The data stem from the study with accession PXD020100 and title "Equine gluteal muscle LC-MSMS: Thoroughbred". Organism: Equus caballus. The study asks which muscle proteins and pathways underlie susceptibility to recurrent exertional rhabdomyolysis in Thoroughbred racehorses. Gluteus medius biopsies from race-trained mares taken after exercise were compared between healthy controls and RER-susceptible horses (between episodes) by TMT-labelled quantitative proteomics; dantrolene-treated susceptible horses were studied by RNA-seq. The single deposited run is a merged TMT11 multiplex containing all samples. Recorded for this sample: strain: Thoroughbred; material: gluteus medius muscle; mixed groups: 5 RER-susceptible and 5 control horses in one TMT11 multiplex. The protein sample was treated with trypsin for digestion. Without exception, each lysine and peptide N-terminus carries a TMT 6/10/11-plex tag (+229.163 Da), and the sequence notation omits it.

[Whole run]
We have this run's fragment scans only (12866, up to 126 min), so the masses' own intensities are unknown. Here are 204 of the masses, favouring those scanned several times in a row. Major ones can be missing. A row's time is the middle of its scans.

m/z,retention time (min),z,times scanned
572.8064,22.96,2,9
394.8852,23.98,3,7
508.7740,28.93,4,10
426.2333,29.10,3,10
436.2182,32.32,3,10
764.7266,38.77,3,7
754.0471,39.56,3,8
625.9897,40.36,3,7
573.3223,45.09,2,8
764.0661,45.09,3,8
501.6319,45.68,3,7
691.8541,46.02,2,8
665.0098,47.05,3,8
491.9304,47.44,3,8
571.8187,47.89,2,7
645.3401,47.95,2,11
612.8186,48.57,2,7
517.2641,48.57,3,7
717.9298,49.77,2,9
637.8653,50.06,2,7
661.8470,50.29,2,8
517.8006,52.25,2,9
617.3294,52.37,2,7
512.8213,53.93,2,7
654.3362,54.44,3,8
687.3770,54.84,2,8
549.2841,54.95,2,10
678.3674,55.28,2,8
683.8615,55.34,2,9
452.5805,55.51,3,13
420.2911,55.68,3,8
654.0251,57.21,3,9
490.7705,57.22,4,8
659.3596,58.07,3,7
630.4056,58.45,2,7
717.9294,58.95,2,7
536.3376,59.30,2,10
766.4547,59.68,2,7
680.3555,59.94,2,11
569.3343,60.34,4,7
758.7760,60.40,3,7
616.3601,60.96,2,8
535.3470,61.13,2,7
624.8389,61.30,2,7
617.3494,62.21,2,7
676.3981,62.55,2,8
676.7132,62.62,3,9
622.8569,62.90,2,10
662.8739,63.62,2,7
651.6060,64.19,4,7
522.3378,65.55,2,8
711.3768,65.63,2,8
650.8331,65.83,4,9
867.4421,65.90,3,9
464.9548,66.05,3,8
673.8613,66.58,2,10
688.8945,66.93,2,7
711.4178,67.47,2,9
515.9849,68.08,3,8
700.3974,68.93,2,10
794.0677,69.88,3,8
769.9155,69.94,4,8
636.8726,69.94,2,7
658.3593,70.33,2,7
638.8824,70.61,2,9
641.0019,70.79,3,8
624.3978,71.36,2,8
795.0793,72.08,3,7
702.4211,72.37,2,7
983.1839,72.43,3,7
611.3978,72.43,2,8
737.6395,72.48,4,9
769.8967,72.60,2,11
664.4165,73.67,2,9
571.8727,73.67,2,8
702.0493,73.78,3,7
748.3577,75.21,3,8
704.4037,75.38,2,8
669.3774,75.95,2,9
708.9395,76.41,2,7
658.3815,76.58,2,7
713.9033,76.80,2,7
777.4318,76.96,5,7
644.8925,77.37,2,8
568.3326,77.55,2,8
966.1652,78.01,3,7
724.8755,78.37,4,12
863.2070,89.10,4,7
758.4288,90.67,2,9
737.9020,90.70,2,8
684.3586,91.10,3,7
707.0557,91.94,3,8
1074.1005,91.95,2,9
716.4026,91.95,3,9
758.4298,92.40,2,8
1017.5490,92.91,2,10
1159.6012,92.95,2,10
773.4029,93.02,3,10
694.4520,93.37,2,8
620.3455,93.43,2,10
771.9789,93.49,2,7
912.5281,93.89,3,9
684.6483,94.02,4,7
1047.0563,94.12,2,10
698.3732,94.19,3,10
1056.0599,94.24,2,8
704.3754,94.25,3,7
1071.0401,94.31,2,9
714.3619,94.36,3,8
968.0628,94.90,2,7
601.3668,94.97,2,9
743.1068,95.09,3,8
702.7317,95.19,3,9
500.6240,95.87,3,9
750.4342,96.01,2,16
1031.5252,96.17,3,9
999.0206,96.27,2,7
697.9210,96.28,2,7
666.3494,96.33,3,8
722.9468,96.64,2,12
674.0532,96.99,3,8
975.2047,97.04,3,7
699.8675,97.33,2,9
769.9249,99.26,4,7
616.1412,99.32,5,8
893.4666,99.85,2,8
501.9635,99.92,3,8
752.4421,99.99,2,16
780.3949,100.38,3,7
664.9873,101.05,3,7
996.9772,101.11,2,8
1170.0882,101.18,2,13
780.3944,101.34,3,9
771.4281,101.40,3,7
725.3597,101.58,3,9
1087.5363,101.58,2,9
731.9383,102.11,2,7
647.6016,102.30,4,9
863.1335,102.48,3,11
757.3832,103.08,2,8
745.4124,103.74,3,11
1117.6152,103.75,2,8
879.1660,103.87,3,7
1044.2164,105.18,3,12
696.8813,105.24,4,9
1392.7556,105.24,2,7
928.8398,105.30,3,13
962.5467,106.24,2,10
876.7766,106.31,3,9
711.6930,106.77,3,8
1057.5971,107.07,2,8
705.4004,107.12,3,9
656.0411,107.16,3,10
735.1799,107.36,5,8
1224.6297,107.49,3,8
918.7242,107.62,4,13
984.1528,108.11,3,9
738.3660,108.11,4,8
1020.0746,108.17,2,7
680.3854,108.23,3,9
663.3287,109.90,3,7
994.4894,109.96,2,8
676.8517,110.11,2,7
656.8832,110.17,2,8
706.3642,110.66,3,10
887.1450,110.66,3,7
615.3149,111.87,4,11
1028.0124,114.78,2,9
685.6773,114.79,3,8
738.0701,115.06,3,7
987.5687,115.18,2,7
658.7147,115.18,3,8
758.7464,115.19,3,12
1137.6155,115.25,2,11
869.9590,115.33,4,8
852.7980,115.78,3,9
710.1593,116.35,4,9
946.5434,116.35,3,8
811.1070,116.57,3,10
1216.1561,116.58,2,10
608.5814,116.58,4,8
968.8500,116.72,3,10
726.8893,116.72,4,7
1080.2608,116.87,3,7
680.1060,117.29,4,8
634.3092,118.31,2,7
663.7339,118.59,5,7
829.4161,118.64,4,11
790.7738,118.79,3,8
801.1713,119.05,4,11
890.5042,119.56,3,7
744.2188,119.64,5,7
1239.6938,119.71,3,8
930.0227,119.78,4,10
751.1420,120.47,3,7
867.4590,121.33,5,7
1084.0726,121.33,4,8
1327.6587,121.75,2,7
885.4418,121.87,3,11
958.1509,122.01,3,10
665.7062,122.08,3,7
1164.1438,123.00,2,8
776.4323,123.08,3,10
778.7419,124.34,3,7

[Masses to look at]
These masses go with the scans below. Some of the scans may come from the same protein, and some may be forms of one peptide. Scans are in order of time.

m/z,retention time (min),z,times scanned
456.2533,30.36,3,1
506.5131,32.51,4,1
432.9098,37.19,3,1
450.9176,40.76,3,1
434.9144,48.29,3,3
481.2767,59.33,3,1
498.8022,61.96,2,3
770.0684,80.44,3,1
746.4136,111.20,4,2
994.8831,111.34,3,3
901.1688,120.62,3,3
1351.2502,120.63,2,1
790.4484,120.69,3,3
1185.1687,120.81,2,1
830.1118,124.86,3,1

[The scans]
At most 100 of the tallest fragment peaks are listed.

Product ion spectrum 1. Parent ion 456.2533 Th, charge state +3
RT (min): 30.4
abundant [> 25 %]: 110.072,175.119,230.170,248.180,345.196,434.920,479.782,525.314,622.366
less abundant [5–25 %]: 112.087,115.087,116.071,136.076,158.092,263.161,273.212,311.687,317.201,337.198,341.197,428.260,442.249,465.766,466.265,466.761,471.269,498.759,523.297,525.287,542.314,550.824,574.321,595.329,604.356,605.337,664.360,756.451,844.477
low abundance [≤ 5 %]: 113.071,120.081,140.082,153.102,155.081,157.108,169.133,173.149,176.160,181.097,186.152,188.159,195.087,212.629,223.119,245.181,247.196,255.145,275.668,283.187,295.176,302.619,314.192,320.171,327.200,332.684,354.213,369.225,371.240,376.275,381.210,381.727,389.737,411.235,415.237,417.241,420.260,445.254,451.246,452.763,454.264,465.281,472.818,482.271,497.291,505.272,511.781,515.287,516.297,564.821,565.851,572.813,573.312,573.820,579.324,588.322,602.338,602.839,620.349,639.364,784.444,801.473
What each peak is: y1 175.119, y3 371.240, y4 428.260, y5 525.314, y5++ 263.161, y6 622.366, y6++ 311.687, y7++ 389.737, y9++ 511.781, b1 345.196, b2 442.249, b7++ 498.759, y1-H2O 157.108, y1-NH3 158.092, y3-NH3 354.213, y4-NH3 411.235, y6-NH3 605.337, y9-CH4SO++ 479.782, b3-CH4SO 525.287, a1 317.201, precursor-CH4SO+++ 434.920, immonium R-NH3 112.087, cleaved tag 230.170
Putative peptide: DPM(ox)RPPGPVR
How sure: very high
Protein: Immunoglobulin-like and fibronectin type III domain-containing protein 1 (A0A3Q2HDI2)

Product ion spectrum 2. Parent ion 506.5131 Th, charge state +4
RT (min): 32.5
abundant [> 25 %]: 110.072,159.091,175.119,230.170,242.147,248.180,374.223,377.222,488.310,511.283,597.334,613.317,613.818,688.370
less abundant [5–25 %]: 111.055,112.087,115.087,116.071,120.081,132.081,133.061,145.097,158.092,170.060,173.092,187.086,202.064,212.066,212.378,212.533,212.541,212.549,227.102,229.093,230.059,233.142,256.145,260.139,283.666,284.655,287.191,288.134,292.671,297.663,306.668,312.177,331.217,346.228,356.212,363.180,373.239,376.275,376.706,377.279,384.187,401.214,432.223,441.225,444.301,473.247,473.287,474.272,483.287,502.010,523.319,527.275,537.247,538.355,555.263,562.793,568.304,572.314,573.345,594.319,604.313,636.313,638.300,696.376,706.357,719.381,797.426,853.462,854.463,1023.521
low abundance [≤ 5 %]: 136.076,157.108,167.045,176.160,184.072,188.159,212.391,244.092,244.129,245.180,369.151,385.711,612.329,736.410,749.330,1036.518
What each peak is: y1 175.119, y3 401.214, y5 597.334, y6++ 377.222, y9++ 527.275, y10++ 562.793, y11++ 613.317, y12++ 706.357, b1 287.191, b2 374.223, b3 511.283, b3++ 256.145, b4 612.329, b4++ 306.668, y1-H2O 157.108, y1-NH3 158.092, y3-NH3 384.187, y6-NH3 736.410, y9-NH3 1036.518, y11-H2O++ 604.313, b2-H2O 356.212, b4-H2O 594.319, b4-H2O++ 297.663, b6-H2O++ 441.225, b8-H2O 1023.521, a2 346.228, a3 483.287, precursor-H2O++++ 502.010, internal TA-CO 145.097, internal TA 173.092, internal PE 227.102, internal TAA 244.129, internal TW-CO 260.139, internal TW 288.134, immonium H 110.072, immonium R-NH3 112.087, immonium W 159.091, cleaved tag 230.170, y11++ iso1 613.818
Putative peptide: GSHTWTAANDRPVPER
How sure: very high
Protein: Immunoglobulin-like and fibronectin type III domain-containing protein 1 (A0A3Q2HDI2)

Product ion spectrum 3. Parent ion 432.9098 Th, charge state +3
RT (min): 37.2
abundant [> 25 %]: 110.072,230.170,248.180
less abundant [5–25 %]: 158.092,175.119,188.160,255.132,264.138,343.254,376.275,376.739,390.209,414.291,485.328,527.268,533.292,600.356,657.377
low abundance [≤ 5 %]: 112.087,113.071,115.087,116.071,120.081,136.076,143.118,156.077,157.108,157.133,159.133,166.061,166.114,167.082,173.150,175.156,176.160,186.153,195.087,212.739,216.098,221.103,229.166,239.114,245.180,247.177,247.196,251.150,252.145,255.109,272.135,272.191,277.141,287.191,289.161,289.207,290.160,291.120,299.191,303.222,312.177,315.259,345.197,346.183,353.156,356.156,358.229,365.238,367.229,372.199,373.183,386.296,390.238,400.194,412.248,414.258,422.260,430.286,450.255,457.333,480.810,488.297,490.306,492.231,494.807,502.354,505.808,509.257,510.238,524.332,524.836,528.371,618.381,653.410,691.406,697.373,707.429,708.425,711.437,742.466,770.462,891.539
What each peak is: y1 175.119, y2 289.161, y3 390.209, y4 527.268, y4++ 264.138, y6 697.373, b1 343.254, b2 414.291, b3 485.328, b4 600.356, b5 657.377, b6 770.462, y1-H2O 157.108, y1-NH3 158.092, y2-NH3 272.135, y3-H2O 372.199, y3-NH3 373.183, y4-H2O 509.257, y4-NH3 510.238, y4-H2O++ 255.132, a1 315.259, a2 386.296, a3 457.333, a6 742.466, internal TN 216.098, internal HT-H2O 221.103, internal HT 239.114, internal LH 251.150, internal HTN 353.156, immonium H 110.072, immonium R-NH3 112.087, cleaved tag 230.170
Putative peptide: LAADGLHTNR
How sure: very high
Protein: Immunoglobulin-like and fibronectin type III domain-containing protein 1 (A0A3Q2HDI2)

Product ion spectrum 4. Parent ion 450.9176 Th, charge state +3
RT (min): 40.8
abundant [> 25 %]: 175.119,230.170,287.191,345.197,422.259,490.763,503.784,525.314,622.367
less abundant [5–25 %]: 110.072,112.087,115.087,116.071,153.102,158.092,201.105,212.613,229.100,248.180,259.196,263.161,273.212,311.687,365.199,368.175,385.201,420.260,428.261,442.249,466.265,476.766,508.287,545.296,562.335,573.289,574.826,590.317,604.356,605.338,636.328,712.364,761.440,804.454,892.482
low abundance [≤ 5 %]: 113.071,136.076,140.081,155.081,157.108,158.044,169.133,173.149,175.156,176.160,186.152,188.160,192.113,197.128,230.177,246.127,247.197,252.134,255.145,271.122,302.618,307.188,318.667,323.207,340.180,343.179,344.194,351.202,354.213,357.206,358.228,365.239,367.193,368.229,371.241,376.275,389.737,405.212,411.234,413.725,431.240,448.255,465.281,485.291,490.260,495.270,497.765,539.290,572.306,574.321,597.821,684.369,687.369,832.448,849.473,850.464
Relative to scan 1, the neutral mass is about 16.01 Da lighter. Recurring here: scan 1's y1, y3, y4, y5, y5++, y6, y6++ and y7++. Moved by the same mass, divided by the ion's charge: scan 1's b7++ to 490.763, y9++ to 503.784.
What each peak is: y1 175.119, y3 371.241, y4 428.261, y5 525.314, y5++ 263.161, y6 622.367, y6++ 311.687, y7++ 389.737, y9++ 503.784, b1 345.197, b2 442.249, b3 573.289, b4++ 365.199, b5++ 413.725, b7++ 490.763, b8++ 539.290, y1-H2O 157.108, y1-NH3 158.092, y3-NH3 354.213, y4-NH3 411.234, y5-NH3 508.287, y6-NH3 605.338, y7-NH3 761.440, y8-NH3 892.482, y9-NH3++ 495.270, b4-NH3 712.364, b5-NH3++ 405.212, a3 545.296, internal PG 155.081, internal PV-CO 169.133, internal PV 197.128, internal PM-CO 201.105, internal PM 229.100, internal PPG 252.134, internal PGPV 351.202, internal PMR 385.201, internal PPGPV 448.255, internal PMRPPG 636.328, immonium R-NH3 112.087, cleaved tag 230.170
Putative peptide: DPMRPPGPVR
How sure: very high
Protein: Immunoglobulin-like and fibronectin type III domain-containing protein 1 (A0A3Q2HDI2)

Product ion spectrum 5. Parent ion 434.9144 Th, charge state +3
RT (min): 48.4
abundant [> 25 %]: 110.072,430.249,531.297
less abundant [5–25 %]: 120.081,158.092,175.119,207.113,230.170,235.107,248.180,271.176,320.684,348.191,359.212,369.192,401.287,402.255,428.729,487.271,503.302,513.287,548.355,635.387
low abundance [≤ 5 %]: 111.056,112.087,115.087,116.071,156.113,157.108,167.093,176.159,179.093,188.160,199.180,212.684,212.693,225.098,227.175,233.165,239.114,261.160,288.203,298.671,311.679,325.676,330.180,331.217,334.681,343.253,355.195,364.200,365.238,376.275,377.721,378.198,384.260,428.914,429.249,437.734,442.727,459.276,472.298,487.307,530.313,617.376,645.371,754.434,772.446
What each peak is: y1 175.119, y2 288.203, y3 401.287, y4 548.355, y5 635.387, y6 772.446, b1 359.212, b2 430.249, b3 531.297, b4++ 334.681, b5++ 378.198, y1-H2O 157.108, y1-NH3 158.092, y2-NH3 271.176, y3-NH3 384.260, y5-H2O 617.376, y6-H2O 754.434, y6-H2O++ 377.721, b3-H2O 513.287, b4-H2O++ 325.676, b5-H2O++ 369.192, b6-H2O++ 442.727, a1 331.217, a2 402.255, a3 503.302, precursor-H2O+++ 428.914, internal LL-CO 199.180, internal SF-CO 207.113, internal HS 225.098, internal LL 227.175, internal FL-CO 233.165, internal SF 235.107, internal TH 239.114, internal FL 261.160, internal SFL-H2O 330.180, internal SFL 348.191, immonium H 110.072, immonium R-NH3 112.087, immonium F 120.081, cleaved tag 230.170, precursor-H2O+++ iso1 429.249
Putative peptide: EATHSFLLR
How sure: very high
Protein: Immunoglobulin-like and fibronectin type III domain-containing protein 1 (A0A3Q2HDI2)

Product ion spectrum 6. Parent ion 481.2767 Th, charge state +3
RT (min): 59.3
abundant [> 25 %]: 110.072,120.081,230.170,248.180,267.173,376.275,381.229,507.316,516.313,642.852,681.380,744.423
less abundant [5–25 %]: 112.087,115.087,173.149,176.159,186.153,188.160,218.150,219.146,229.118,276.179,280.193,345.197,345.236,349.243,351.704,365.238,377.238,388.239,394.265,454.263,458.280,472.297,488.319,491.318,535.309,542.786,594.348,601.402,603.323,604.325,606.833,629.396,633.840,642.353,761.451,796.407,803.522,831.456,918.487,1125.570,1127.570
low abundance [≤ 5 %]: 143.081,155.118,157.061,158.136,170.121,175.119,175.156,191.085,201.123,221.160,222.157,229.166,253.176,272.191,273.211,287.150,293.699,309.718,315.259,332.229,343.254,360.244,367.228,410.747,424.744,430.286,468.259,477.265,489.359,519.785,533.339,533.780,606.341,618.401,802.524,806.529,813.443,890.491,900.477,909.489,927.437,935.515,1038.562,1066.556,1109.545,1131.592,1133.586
What each peak is: y1 376.275, y2 507.316, y3 594.348, y4 681.380, y5 796.407, y6 909.489, b1 377.238, b2 533.339, b2++ 267.173, b4 761.451, b4++ 381.229, b5++ 424.744, b6 935.515, b6++ 468.259, b7 1066.556, b7++ 533.780, b2-NH3 516.313, b3-NH3 629.396, b4-NH3 744.423, b5-NH3 831.456, b6-NH3 918.487, a1 349.243, a7 1038.562, internal LD-CO 201.123, internal LD 229.118, immonium R-NH3 112.087, immonium F 120.081, cleaved tag 230.170
Putative peptide: FRLDSSMK
How sure: very high
Protein: Immunoglobulin-like and fibronectin type III domain-containing protein 1 (A0A3Q2HDI2)

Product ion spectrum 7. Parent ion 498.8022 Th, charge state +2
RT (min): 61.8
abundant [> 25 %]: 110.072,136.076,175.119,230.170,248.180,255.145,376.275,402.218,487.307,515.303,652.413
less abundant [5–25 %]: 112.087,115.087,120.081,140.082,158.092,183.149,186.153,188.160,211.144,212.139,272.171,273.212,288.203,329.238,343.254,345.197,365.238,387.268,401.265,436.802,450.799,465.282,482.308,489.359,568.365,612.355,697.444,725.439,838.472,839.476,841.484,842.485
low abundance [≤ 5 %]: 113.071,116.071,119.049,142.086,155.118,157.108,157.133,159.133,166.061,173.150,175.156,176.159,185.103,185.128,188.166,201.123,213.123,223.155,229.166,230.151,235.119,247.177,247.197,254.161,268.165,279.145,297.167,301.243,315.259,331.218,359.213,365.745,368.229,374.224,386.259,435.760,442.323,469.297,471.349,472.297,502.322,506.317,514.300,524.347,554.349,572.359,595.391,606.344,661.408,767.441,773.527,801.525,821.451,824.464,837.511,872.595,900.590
What each peak is: y1 175.119, y2 272.171, y4 482.308, y5 595.391, y6 652.413, b1 345.197, b2 402.218, b3 515.303, b4 612.355, b5 725.439, y1-H2O 157.108, y1-NH3 158.092, y2-H2O 254.161, y2-NH3 255.145, y3-NH3 368.229, y4-NH3 465.282, a2 374.224, a3 487.307, a5 697.444, internal GLP 268.165, immonium R-NH3 112.087, cleaved tag 230.170
Putative peptide: DGLPLPR
How sure: very high
Protein: Immunoglobulin-like and fibronectin type III domain-containing protein 1 (A0A3Q2HDI2)

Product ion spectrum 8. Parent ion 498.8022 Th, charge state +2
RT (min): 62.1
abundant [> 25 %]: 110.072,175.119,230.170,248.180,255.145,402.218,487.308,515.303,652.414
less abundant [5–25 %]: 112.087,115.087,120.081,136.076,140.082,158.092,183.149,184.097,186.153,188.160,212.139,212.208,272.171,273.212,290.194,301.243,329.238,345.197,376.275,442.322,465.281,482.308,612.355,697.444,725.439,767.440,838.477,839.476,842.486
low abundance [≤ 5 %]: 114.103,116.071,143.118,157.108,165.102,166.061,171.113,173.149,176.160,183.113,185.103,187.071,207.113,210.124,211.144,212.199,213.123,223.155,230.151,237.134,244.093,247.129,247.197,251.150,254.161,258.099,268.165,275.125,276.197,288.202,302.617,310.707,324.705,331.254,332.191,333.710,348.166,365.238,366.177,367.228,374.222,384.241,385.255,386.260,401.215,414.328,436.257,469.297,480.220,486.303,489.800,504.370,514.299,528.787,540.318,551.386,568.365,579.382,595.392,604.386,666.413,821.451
Same precursor as scan 7 and at about the same time. The peaks in common include scan 7's b3, b4, b5, y1, y2, y4, y5 and y6.
What each peak is: y1 175.119, y2 272.171, y3 385.255, y4 482.308, y5 595.392, y6 652.414, b1 345.197, b2 402.218, b3 515.303, b4 612.355, b5 725.439, y1-H2O 157.108, y1-NH3 158.092, y2-H2O 254.161, y2-NH3 255.145, y4-NH3 465.281, a2 374.222, a3 487.308, a5 697.444, precursor-H2O++ 489.800, internal GL-CO 143.118, internal GL 171.113, internal LP-CO 183.149, internal LP 211.144, internal GLP 268.165, immonium R-NH3 112.087, cleaved tag 230.170
Putative peptide: DGLPLPR
How sure: very high
Protein: Immunoglobulin-like and fibronectin type III domain-containing protein 1 (A0A3Q2HDI2)

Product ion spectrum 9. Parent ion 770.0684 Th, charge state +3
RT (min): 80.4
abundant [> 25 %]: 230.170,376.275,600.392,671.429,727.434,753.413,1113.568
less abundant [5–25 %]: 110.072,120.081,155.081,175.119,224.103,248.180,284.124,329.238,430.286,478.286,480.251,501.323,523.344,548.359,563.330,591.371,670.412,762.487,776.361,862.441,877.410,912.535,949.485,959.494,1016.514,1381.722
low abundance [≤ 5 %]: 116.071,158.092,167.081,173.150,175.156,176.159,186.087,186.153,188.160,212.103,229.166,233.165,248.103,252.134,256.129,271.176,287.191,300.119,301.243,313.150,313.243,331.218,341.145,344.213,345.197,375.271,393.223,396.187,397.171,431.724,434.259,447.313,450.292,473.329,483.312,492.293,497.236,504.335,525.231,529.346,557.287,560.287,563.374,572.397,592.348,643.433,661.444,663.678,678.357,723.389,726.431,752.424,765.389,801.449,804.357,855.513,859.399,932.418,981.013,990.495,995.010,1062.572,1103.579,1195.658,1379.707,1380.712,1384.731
What each peak is: y1 175.119, y3 393.223, y4 492.293, y5 563.330, y6 678.357, y7 765.389, y8 862.441, y8++ 431.724, y9 959.494, y9++ 480.251, y10 1016.514, y11 1113.568, y11++ 557.287, y21++ 990.495, b1 329.238, b2 430.286, b3 501.323, b4 600.392, b5 671.429, b7 855.513, b8 912.535, b11 1195.658, y1-NH3 158.092, b3-H2O 483.312, a1 301.243, a3 473.329, a4 572.397, a5 643.433, internal GPG 212.103, internal PGP 252.134, internal APS 256.129, internal PGE 284.124, internal PSD 300.119, internal APSG 313.150, internal GPGE 341.145, internal PSGPG 396.187, internal PPSD 397.171, internal PSGPGE 525.231, immonium F 120.081, cleaved tag 230.170
Putative peptide: VTAVAPSGPGEPGPPSDAVFAR
How sure: very high
Protein: Immunoglobulin-like and fibronectin type III domain-containing protein 1 (A0A3Q2HDI2)
Probable second peptide in the scan: NSETDTIIFIR (2+, m/z 769.42): y4 548.359, b3 560.287, y5 661.444, y6 762.487, b5 776.361, b6 877.410, b8 1103.579

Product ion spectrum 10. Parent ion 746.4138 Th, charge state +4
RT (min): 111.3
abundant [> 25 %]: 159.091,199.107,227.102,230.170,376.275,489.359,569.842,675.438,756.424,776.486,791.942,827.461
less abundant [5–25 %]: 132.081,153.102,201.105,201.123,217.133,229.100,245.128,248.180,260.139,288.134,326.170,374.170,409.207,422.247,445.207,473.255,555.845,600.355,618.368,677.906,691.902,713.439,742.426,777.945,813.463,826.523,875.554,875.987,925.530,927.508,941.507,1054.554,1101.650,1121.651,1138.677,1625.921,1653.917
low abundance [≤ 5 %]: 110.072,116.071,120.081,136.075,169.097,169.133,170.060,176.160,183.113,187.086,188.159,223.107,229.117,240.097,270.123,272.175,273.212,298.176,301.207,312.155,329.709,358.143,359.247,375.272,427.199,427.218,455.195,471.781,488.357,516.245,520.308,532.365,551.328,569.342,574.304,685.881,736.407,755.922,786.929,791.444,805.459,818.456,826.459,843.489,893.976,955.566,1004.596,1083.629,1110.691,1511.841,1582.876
What each peak is: y1 376.275, y2 489.359, y3 675.438, y4 776.486, y5 875.554, y6 1004.596, y7 1101.650, y7++ 551.328, y11++ 736.407, b1 301.207, b3 473.255, b4 574.304, b6 843.489, b6++ 422.247, b7++ 471.781, b8++ 520.308, b9 1138.677, b9++ 569.842, b10++ 618.368, b11++ 691.902, b12 1511.841, b12++ 756.424, b13 1582.876, b13++ 791.942, b14 1653.917, b14++ 827.461, b15++ 875.987, b16++ 941.507, b18++ 1054.554, y1-NH3 359.247, y3-NH3++ 329.709, y7-H2O 1083.629, b6-NH3 826.459, b7-NH3 925.530, b9-NH3 1121.651, b14-H2O++ 818.456, a1 273.212, a14 1625.921, internal AP 169.097, internal VT-H2O 183.113, internal PE-CO 199.107, internal PM-CO 201.105, internal VT 201.123, internal PF-CO 217.133, internal PE 227.102, internal PM 229.100, internal EV 229.117, internal PF 245.128, internal TW-CO 260.139, internal TW-H2O 270.123, internal TW 288.134, internal PEV 326.170, internal MPE 358.143, internal PFE 374.170, internal PEVT 427.218, internal PFEA 445.207, internal PMPE 455.195, internal EVTW 516.245, immonium F 120.081, immonium W 159.091, cleaved tag 230.170
Putative peptide: AGDTIRVPVPFEAAPMPEVTWLK
How sure: very high
Protein: Immunoglobulin-like and fibronectin type III domain-containing protein 1 (A0A3Q2HDI2)
Probable second peptide in the scan: IQEIIEQLDVTTSEYEKEK (4+, m/z 746.41): b3 600.355, b4 713.439, b5 826.523, b6 955.566

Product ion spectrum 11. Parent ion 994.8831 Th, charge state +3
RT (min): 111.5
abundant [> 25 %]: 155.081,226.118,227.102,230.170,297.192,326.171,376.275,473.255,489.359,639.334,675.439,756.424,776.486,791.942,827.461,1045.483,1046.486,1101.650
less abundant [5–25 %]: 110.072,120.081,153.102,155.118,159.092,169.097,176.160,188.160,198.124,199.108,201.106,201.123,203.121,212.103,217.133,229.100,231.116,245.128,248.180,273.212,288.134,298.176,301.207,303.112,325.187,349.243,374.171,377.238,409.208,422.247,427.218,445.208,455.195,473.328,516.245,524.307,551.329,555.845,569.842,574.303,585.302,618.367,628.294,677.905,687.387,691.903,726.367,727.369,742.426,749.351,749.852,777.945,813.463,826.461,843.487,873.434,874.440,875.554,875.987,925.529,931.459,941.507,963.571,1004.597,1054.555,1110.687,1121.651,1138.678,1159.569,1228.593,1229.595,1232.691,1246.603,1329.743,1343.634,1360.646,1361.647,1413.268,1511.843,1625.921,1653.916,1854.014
The same neutral mass as scan 10, at another charge and at about the same time. Recurring here: that scan's y1, y2, y3, y4, y5, y6, y7 and y7++.
What each peak is: y1 376.275, y2 489.359, y3 675.439, y4 776.486, y5 875.554, y6 1004.597, y7 1101.650, y7++ 551.329, y8 1232.691, y9 1329.743, b1 301.207, b3 473.255, b4 574.303, b5 687.387, b6 843.487, b6++ 422.247, b9 1138.678, b9++ 569.842, b10++ 618.367, b11++ 691.903, b12 1511.843, b12++ 756.424, b13++ 791.942, b14 1653.916, b14++ 827.461, b15++ 875.987, b16++ 941.507, b18++ 1054.555, b6-NH3 826.461, b7-NH3 925.529, b9-NH3 1121.651, a1 273.212, a9 1110.687, a14 1625.921, internal AP 169.097, internal PE-CO 199.108, internal PM-CO 201.106, internal VT 201.123, internal PF-CO 217.133, internal PE 227.102, internal PM 229.100, internal PF 245.128, internal TW 288.134, internal PEV 326.171, internal PFE 374.171, internal PEVT 427.218, internal PFEA 445.208, internal PMPE 455.195, internal EVTW 516.245, immonium F 120.081, immonium W 159.092, cleaved tag 230.170
Putative peptide: AGDTIRVPVPFEAAPMPEVTWLK
How sure: very high
Protein: Immunoglobulin-like and fibronectin type III domain-containing protein 1 (A0A3Q2HDI2)

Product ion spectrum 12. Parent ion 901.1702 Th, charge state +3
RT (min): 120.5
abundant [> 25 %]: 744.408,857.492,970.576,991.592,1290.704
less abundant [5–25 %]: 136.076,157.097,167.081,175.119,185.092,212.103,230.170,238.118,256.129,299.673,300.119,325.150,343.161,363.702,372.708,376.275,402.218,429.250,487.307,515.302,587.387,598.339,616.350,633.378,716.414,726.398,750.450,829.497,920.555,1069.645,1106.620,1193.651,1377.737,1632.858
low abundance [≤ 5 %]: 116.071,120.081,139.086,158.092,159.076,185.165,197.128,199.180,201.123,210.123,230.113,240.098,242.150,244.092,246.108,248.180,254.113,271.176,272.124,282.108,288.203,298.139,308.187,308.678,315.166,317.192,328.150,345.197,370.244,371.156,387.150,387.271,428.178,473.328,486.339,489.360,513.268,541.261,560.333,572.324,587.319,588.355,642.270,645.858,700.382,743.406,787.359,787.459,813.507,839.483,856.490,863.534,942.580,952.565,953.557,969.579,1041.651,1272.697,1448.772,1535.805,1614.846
What each peak is: y1 175.119, y2 288.203, y3 387.271, y4 486.339, y5 587.387, y6 750.450, y7 863.534, y8 920.555, y9 991.592, y10 1106.620, y11 1193.651, y12 1290.704, y12++ 645.858, y13 1377.737, y14 1448.772, y15 1535.805, y16 1632.858, b1 345.197, b2 402.218, b3 515.302, b4 616.350, b5 744.408, b6 857.492, b7 970.576, b8 1069.645, y1-NH3 158.092, y2-NH3 271.176, y3-NH3 370.244, y12-H2O 1272.697, y16-H2O 1614.846, b4-H2O 598.339, b5-H2O 726.398, b6-H2O 839.483, b7-H2O 952.565, b7-NH3 953.557, a3 487.307, a4 588.355, a5 716.414, a6 829.497, a7 942.580, a8 1041.651, internal PS-CO 157.097, internal SA 159.076, internal PS-H2O 167.081, internal PS 185.092, internal VP 197.128, internal TV 201.123, internal TQ-H2O 212.103, internal TQ 230.113, internal PSA-H2O 238.118, internal QL 242.150, internal DAG 244.092, internal SAS 246.108, internal SPS-H2O 254.113, internal PSA 256.129, internal SPS 272.124, internal PSD-H2O 282.108, internal PSD 300.119, internal PSAS 343.161, internal PSDA 371.156, internal SPSD 387.150, internal PSDAG 428.178, internal PSDAGL 541.261, immonium Y 136.076, cleaved tag 230.170
Putative peptide: DGLTQLLVPSASPSDAGLYTVVLR
How sure: very high
Protein: Immunoglobulin-like and fibronectin type III domain-containing protein 1 (A0A3Q2HDI2)

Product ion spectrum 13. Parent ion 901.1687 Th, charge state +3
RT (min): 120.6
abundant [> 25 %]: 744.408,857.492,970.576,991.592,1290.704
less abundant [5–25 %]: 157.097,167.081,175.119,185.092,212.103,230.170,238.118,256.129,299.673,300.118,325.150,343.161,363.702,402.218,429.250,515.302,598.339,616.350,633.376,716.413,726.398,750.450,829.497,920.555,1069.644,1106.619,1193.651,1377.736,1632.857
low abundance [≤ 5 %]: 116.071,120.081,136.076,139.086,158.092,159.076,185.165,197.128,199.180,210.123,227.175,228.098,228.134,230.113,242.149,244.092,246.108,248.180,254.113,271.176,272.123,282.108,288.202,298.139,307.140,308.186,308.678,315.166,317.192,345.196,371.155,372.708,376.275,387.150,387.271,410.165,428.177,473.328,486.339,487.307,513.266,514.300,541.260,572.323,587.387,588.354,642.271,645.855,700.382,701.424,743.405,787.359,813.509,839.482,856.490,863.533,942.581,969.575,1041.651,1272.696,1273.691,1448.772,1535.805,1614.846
The same precursor as scan 12 and at about the same time. Shared peaks include that scan's y10, y11, y12, y12++, y13, y14, y15 and y16.
What each peak is: y1 175.119, y2 288.202, y3 387.271, y4 486.339, y5 587.387, y6 750.450, y7 863.533, y8 920.555, y9 991.592, y10 1106.619, y11 1193.651, y12 1290.704, y12++ 645.855, y13 1377.736, y14 1448.772, y15 1535.805, y16 1632.857, b1 345.196, b2 402.218, b3 515.302, b4 616.350, b5 744.408, b6 857.492, b7 970.576, b8 1069.644, y1-NH3 158.092, y2-NH3 271.176, y12-H2O 1272.696, y16-H2O 1614.846, b4-H2O 598.339, b5-H2O 726.398, b6-H2O 839.482, a3 487.307, a4 588.354, a5 716.413, a6 829.497, a7 942.581, a8 1041.651, internal PS-CO 157.097, internal SA 159.076, internal PS-H2O 167.081, internal PS 185.092, internal VP 197.128, internal LL-CO 199.180, internal TQ-H2O 212.103, internal LL 227.175, internal SAS-H2O 228.098, internal TQ 230.113, internal PSA-H2O 238.118, internal QL 242.149, internal DAG 244.092, internal SAS 246.108, internal SPS-H2O 254.113, internal PSA 256.129, internal SPS 272.123, internal PSD-H2O 282.108, internal PSD 300.118, internal PSAS 343.161, internal PSDA 371.155, internal SPSD 387.150, internal PSDAG 428.177, internal PSDAGL 541.260, immonium Y 136.076, cleaved tag 230.170, y12-H2O iso1 1273.691
Putative peptide: DGLTQLLVPSASPSDAGLYTVVLR
How sure: very high
Protein: Immunoglobulin-like and fibronectin type III domain-containing protein 1 (A0A3Q2HDI2)

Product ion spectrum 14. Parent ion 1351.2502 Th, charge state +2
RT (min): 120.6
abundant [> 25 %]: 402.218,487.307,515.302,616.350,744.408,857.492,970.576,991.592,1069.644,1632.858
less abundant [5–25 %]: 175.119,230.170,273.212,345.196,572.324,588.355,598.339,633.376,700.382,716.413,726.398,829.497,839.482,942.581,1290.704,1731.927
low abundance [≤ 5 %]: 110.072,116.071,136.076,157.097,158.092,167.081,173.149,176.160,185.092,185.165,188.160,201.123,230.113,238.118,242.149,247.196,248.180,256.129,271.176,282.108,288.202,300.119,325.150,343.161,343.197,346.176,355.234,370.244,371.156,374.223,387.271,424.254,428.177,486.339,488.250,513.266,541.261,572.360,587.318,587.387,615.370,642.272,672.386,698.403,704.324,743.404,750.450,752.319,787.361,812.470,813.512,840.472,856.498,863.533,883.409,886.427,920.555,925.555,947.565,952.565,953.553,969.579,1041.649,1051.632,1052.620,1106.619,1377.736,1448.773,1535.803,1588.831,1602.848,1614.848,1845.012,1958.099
Same neutral mass as scan 13, at another charge and at about the same time. Recurring here: that scan's y8, y9, y10, y12, y13, y14, y15 and y16.
What each peak is: y1 175.119, y2 288.202, y3 387.271, y4 486.339, y5 587.387, y6 750.450, y7 863.533, y8 920.555, y9 991.592, y10 1106.619, y12 1290.704, y13 1377.736, y14 1448.773, y15 1535.803, y16 1632.858, y17 1731.927, y18 1845.012, y19 1958.099, b1 345.196, b2 402.218, b3 515.302, b4 616.350, b5 744.408, b6 857.492, b7 970.576, b8 1069.644, y1-NH3 158.092, y2-NH3 271.176, y3-NH3 370.244, y16-H2O 1614.848, b4-H2O 598.339, b5-H2O 726.398, b6-H2O 839.482, b6-NH3 840.472, b7-H2O 952.565, b7-NH3 953.553, b8-H2O 1051.632, b8-NH3 1052.620, a2 374.223, a3 487.307, a4 588.355, a5 716.413, a6 829.497, a7 942.581, a8 1041.649, internal PS-CO 157.097, internal PS-H2O 167.081, internal PS 185.092, internal TV 201.123, internal TQ 230.113, internal PSA-H2O 238.118, internal QL 242.149, internal PSA 256.129, internal PSD-H2O 282.108, internal PSD 300.119, internal PSAS 343.161, internal LTQ 343.197, internal QLL 355.234, internal PSDA 371.156, internal PSDAG 428.177, internal PSDAGL 541.261, immonium Y 136.076, cleaved tag 230.170
Putative peptide: DGLTQLLVPSASPSDAGLYTVVLR
How sure: very high
Protein: Immunoglobulin-like and fibronectin type III domain-containing protein 1 (A0A3Q2HDI2)

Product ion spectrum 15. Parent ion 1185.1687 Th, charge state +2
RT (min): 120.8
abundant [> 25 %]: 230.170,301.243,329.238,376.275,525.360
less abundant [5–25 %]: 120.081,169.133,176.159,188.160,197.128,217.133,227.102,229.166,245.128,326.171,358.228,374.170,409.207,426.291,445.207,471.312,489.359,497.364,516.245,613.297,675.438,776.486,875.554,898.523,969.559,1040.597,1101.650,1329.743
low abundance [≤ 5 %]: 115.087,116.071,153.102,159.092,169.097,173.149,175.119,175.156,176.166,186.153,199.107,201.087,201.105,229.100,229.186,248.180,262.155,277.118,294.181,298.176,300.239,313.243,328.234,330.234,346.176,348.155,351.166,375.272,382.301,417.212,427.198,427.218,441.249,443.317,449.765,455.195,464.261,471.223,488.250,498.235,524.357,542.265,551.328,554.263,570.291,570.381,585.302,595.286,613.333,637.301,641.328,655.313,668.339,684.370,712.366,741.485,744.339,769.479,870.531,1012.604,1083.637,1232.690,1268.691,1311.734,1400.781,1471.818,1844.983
Against scan 10, this peptide measures about 613.30 Da lighter. The peaks in common include that scan's y1, y2, y3, y4, y5 and y7. Moved by the same mass: scan 10's b12 to 898.523 (b6 here), b13 to 969.559 (b7 here), b14 to 1040.597 (b8 here).
What each peak is: y1 376.275, y2 489.359, y3 675.438, y4 776.486, y5 875.554, y7 1101.650, y8 1232.690, y9 1329.743, y10 1400.781, y11 1471.818, y14 1844.983, b1 329.238, b2 426.291, b3 525.360, b5 769.479, b6 898.523, b7 969.559, b8 1040.597, b10 1268.691, y7-H2O 1083.637, y9-H2O 1311.734, a1 301.243, a3 497.364, a5 741.485, a6 870.531, a8 1012.604, internal AP 169.097, internal PV-CO 169.133, internal PV 197.128, internal PE-CO 199.107, internal EA 201.087, internal PM-CO 201.105, internal PF-CO 217.133, internal PE 227.102, internal PM 229.100, internal PF 245.128, internal FE 277.118, internal PVP 294.181, internal PEV 326.171, internal FEA 348.155, internal PFE 374.170, internal PEVT 427.218, internal PVPF 441.249, internal PFEA 445.207, internal PMPE 455.195, internal EVTW 516.245, internal PMPEV 554.263, internal PVPFE 570.291, internal PEVTW 613.297, internal PVPFEA 641.328, internal PMPEVT 655.313, immonium F 120.081, immonium W 159.092, cleaved tag 230.170
Putative peptide: VPVPFEAAPMPEVTWLK
How sure: very high
Protein: Immunoglobulin-like and fibronectin type III domain-containing protein 1 (A0A3Q2HDI2)

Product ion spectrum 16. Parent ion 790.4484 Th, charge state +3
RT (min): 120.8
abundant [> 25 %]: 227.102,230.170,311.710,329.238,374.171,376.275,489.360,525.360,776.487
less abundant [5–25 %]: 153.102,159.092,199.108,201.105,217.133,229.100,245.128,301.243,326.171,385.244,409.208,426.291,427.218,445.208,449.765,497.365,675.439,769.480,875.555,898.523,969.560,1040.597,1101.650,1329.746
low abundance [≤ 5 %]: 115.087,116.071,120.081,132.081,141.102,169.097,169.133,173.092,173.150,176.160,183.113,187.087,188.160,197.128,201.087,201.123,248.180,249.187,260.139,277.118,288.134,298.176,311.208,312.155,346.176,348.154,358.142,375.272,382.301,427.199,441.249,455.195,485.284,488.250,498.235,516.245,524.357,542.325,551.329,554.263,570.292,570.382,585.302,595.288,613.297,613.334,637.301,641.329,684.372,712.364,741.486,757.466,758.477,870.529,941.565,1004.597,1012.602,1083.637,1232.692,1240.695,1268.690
Same neutral mass as scan 15, in a different charge state and at about the same time. Recurring here: that scan's y1, y2, y3, y4, y5, y7, y8 and y9.
What each peak is: y1 376.275, y2 489.360, y3 675.439, y4 776.487, y5 875.555, y6 1004.597, y7 1101.650, y7++ 551.329, y8 1232.692, y9 1329.746, b1 329.238, b2 426.291, b3 525.360, b5 769.480, b6 898.523, b7 969.560, b8 1040.597, b10 1268.690, y4-H2O 758.477, y7-H2O 1083.637, y7-H2O++ 542.325, a1 301.243, a3 497.365, a5 741.486, a6 870.529, a7 941.565, a8 1012.602, a10 1240.695, internal AP-CO 141.102, internal AP 169.097, internal PV-CO 169.133, internal EA-CO 173.092, internal VT-H2O 183.113, internal PV 197.128, internal PE-CO 199.108, internal EA 201.087, internal PM-CO 201.105, internal VT 201.123, internal PF-CO 217.133, internal PE 227.102, internal PM 229.100, internal PF 245.128, internal TW-CO 260.139, internal FE 277.118, internal TW 288.134, internal PEV 326.171, internal FEA 348.154, internal MPE 358.142, internal PFE 374.171, internal PEVT 427.218, internal PVPF 441.249, internal PFEA 445.208, internal PMPE 455.195, internal EVTW 516.245, internal PMPEV 554.263, internal PVPFE 570.292, internal PEVTW 613.297, internal PVPFEA 641.329, immonium F 120.081, immonium W 159.092, cleaved tag 230.170
Putative peptide: VPVPFEAAPMPEVTWLK
How sure: very high
Protein: Immunoglobulin-like and fibronectin type III domain-containing protein 1 (A0A3Q2HDI2)

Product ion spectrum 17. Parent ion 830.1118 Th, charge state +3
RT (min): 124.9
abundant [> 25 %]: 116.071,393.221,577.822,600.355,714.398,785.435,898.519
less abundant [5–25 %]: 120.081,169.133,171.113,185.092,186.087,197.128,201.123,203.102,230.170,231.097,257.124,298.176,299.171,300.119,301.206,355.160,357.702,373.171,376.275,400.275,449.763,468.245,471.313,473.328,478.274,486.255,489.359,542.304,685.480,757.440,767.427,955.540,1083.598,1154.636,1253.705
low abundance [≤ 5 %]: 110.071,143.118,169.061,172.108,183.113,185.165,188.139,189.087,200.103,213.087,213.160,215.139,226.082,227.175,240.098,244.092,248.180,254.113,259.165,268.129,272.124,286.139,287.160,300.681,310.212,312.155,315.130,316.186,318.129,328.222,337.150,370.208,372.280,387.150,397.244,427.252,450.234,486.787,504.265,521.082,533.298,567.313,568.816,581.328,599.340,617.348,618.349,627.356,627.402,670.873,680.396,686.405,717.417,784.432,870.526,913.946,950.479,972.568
What each peak is: y1 116.071, y2 203.102, b1 301.206, b2 400.275, b3 471.313, b4 600.355, b5 714.398, b6 785.435, b7 898.519, b8 955.540, b9 1083.598, b10 1154.636, b11 1253.705, y2-H2O 185.092, y3-H2O 272.124, b6-H2O 767.427, a2 372.280, a5 686.405, a6 757.440, a7 870.526, internal VA-CO 143.118, internal VA 171.113, internal QA-CO 172.108, internal VT-H2O 183.113, internal IV-CO 185.165, internal NA 186.087, internal ST 189.087, internal TL-H2O 197.128, internal QA 200.103, internal VT 201.123, internal TE-H2O 213.087, internal IV 213.160, internal TL 215.139, internal EN-H2O 226.082, internal LI 227.175, internal TE 231.097, internal EN 244.092, internal GQA 257.124, internal TTL-H2O 298.176, internal NAL 299.171, internal TES-H2O 300.119, internal TLI-H2O 310.212, internal AEN 315.130, internal TTL 316.186, internal TES 318.129, internal TLI 328.222, internal ALGQ 370.208, cleaved tag 230.170
Putative peptide: AVAENALGQAVSTTTLIVTESSP
How sure: very high
Protein: Immunoglobulin-like and fibronectin type III domain-containing protein 1 (A0A3Q2HDI2)

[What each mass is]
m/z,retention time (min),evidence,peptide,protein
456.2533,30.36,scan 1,DPM(ox)RPPGPVR,Immunoglobulin-like and fibronectin type III domain-containing protein 1 (A0A3Q2HDI2)
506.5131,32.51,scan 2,GSHTWTAANDRPVPER,Immunoglobulin-like and fibronectin type III domain-containing protein 1 (A0A3Q2HDI2)
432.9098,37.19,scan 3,LAADGLHTNR,Immunoglobulin-like and fibronectin type III domain-containing protein 1 (A0A3Q2HDI2)
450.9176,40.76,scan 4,DPMRPPGPVR,Immunoglobulin-like and fibronectin type III domain-containing protein 1 (A0A3Q2HDI2)
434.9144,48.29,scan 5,EATHSFLLR,Immunoglobulin-like and fibronectin type III domain-containing protein 1 (A0A3Q2HDI2)
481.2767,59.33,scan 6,FRLDSSMK,Immunoglobulin-like and fibronectin type III domain-containing protein 1 (A0A3Q2HDI2)
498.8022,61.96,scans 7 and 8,DGLPLPR,Immunoglobulin-like and fibronectin type III domain-containing protein 1 (A0A3Q2HDI2)
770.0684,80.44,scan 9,VTAVAPSGPGEPGPPSDAVFAR,Immunoglobulin-like and fibronectin type III domain-containing protein 1 (A0A3Q2HDI2)
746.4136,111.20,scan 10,AGDTIRVPVPFEAAPMPEVTWLK,Immunoglobulin-like and fibronectin type III domain-containing protein 1 (A0A3Q2HDI2)
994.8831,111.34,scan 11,AGDTIRVPVPFEAAPMPEVTWLK,Immunoglobulin-like and fibronectin type III domain-containing protein 1 (A0A3Q2HDI2)
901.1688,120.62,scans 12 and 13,DGLTQLLVPSASPSDAGLYTVVLR,Immunoglobulin-like and fibronectin type III domain-containing protein 1 (A0A3Q2HDI2)
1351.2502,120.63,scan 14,DGLTQLLVPSASPSDAGLYTVVLR,Immunoglobulin-like and fibronectin type III domain-containing protein 1 (A0A3Q2HDI2)
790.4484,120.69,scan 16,VPVPFEAAPMPEVTWLK,Immunoglobulin-like and fibronectin type III domain-containing protein 1 (A0A3Q2HDI2)
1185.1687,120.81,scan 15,VPVPFEAAPMPEVTWLK,Immunoglobulin-like and fibronectin type III domain-containing protein 1 (A0A3Q2HDI2)
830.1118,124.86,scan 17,AVAENALGQAVSTTTLIVTESSP,Immunoglobulin-like and fibronectin type III domain-containing protein 1 (A0A3Q2HDI2)

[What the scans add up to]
- Scans 1, 2, 3, 4, 5, 6, 7, 8, 9, 10, 11, 12, 13, 14, 15, 16 and 17: 11 peptides of Immunoglobulin-like and fibronectin type III domain-containing protein 1 (A0A3Q2HDI2). These scans cover residues 2180-2195, 2212-2243, 2342-2349, 2356-2385, 2393-2416, 2422-2430, 2483-2492 and 2623-2645 of its 2645 residues.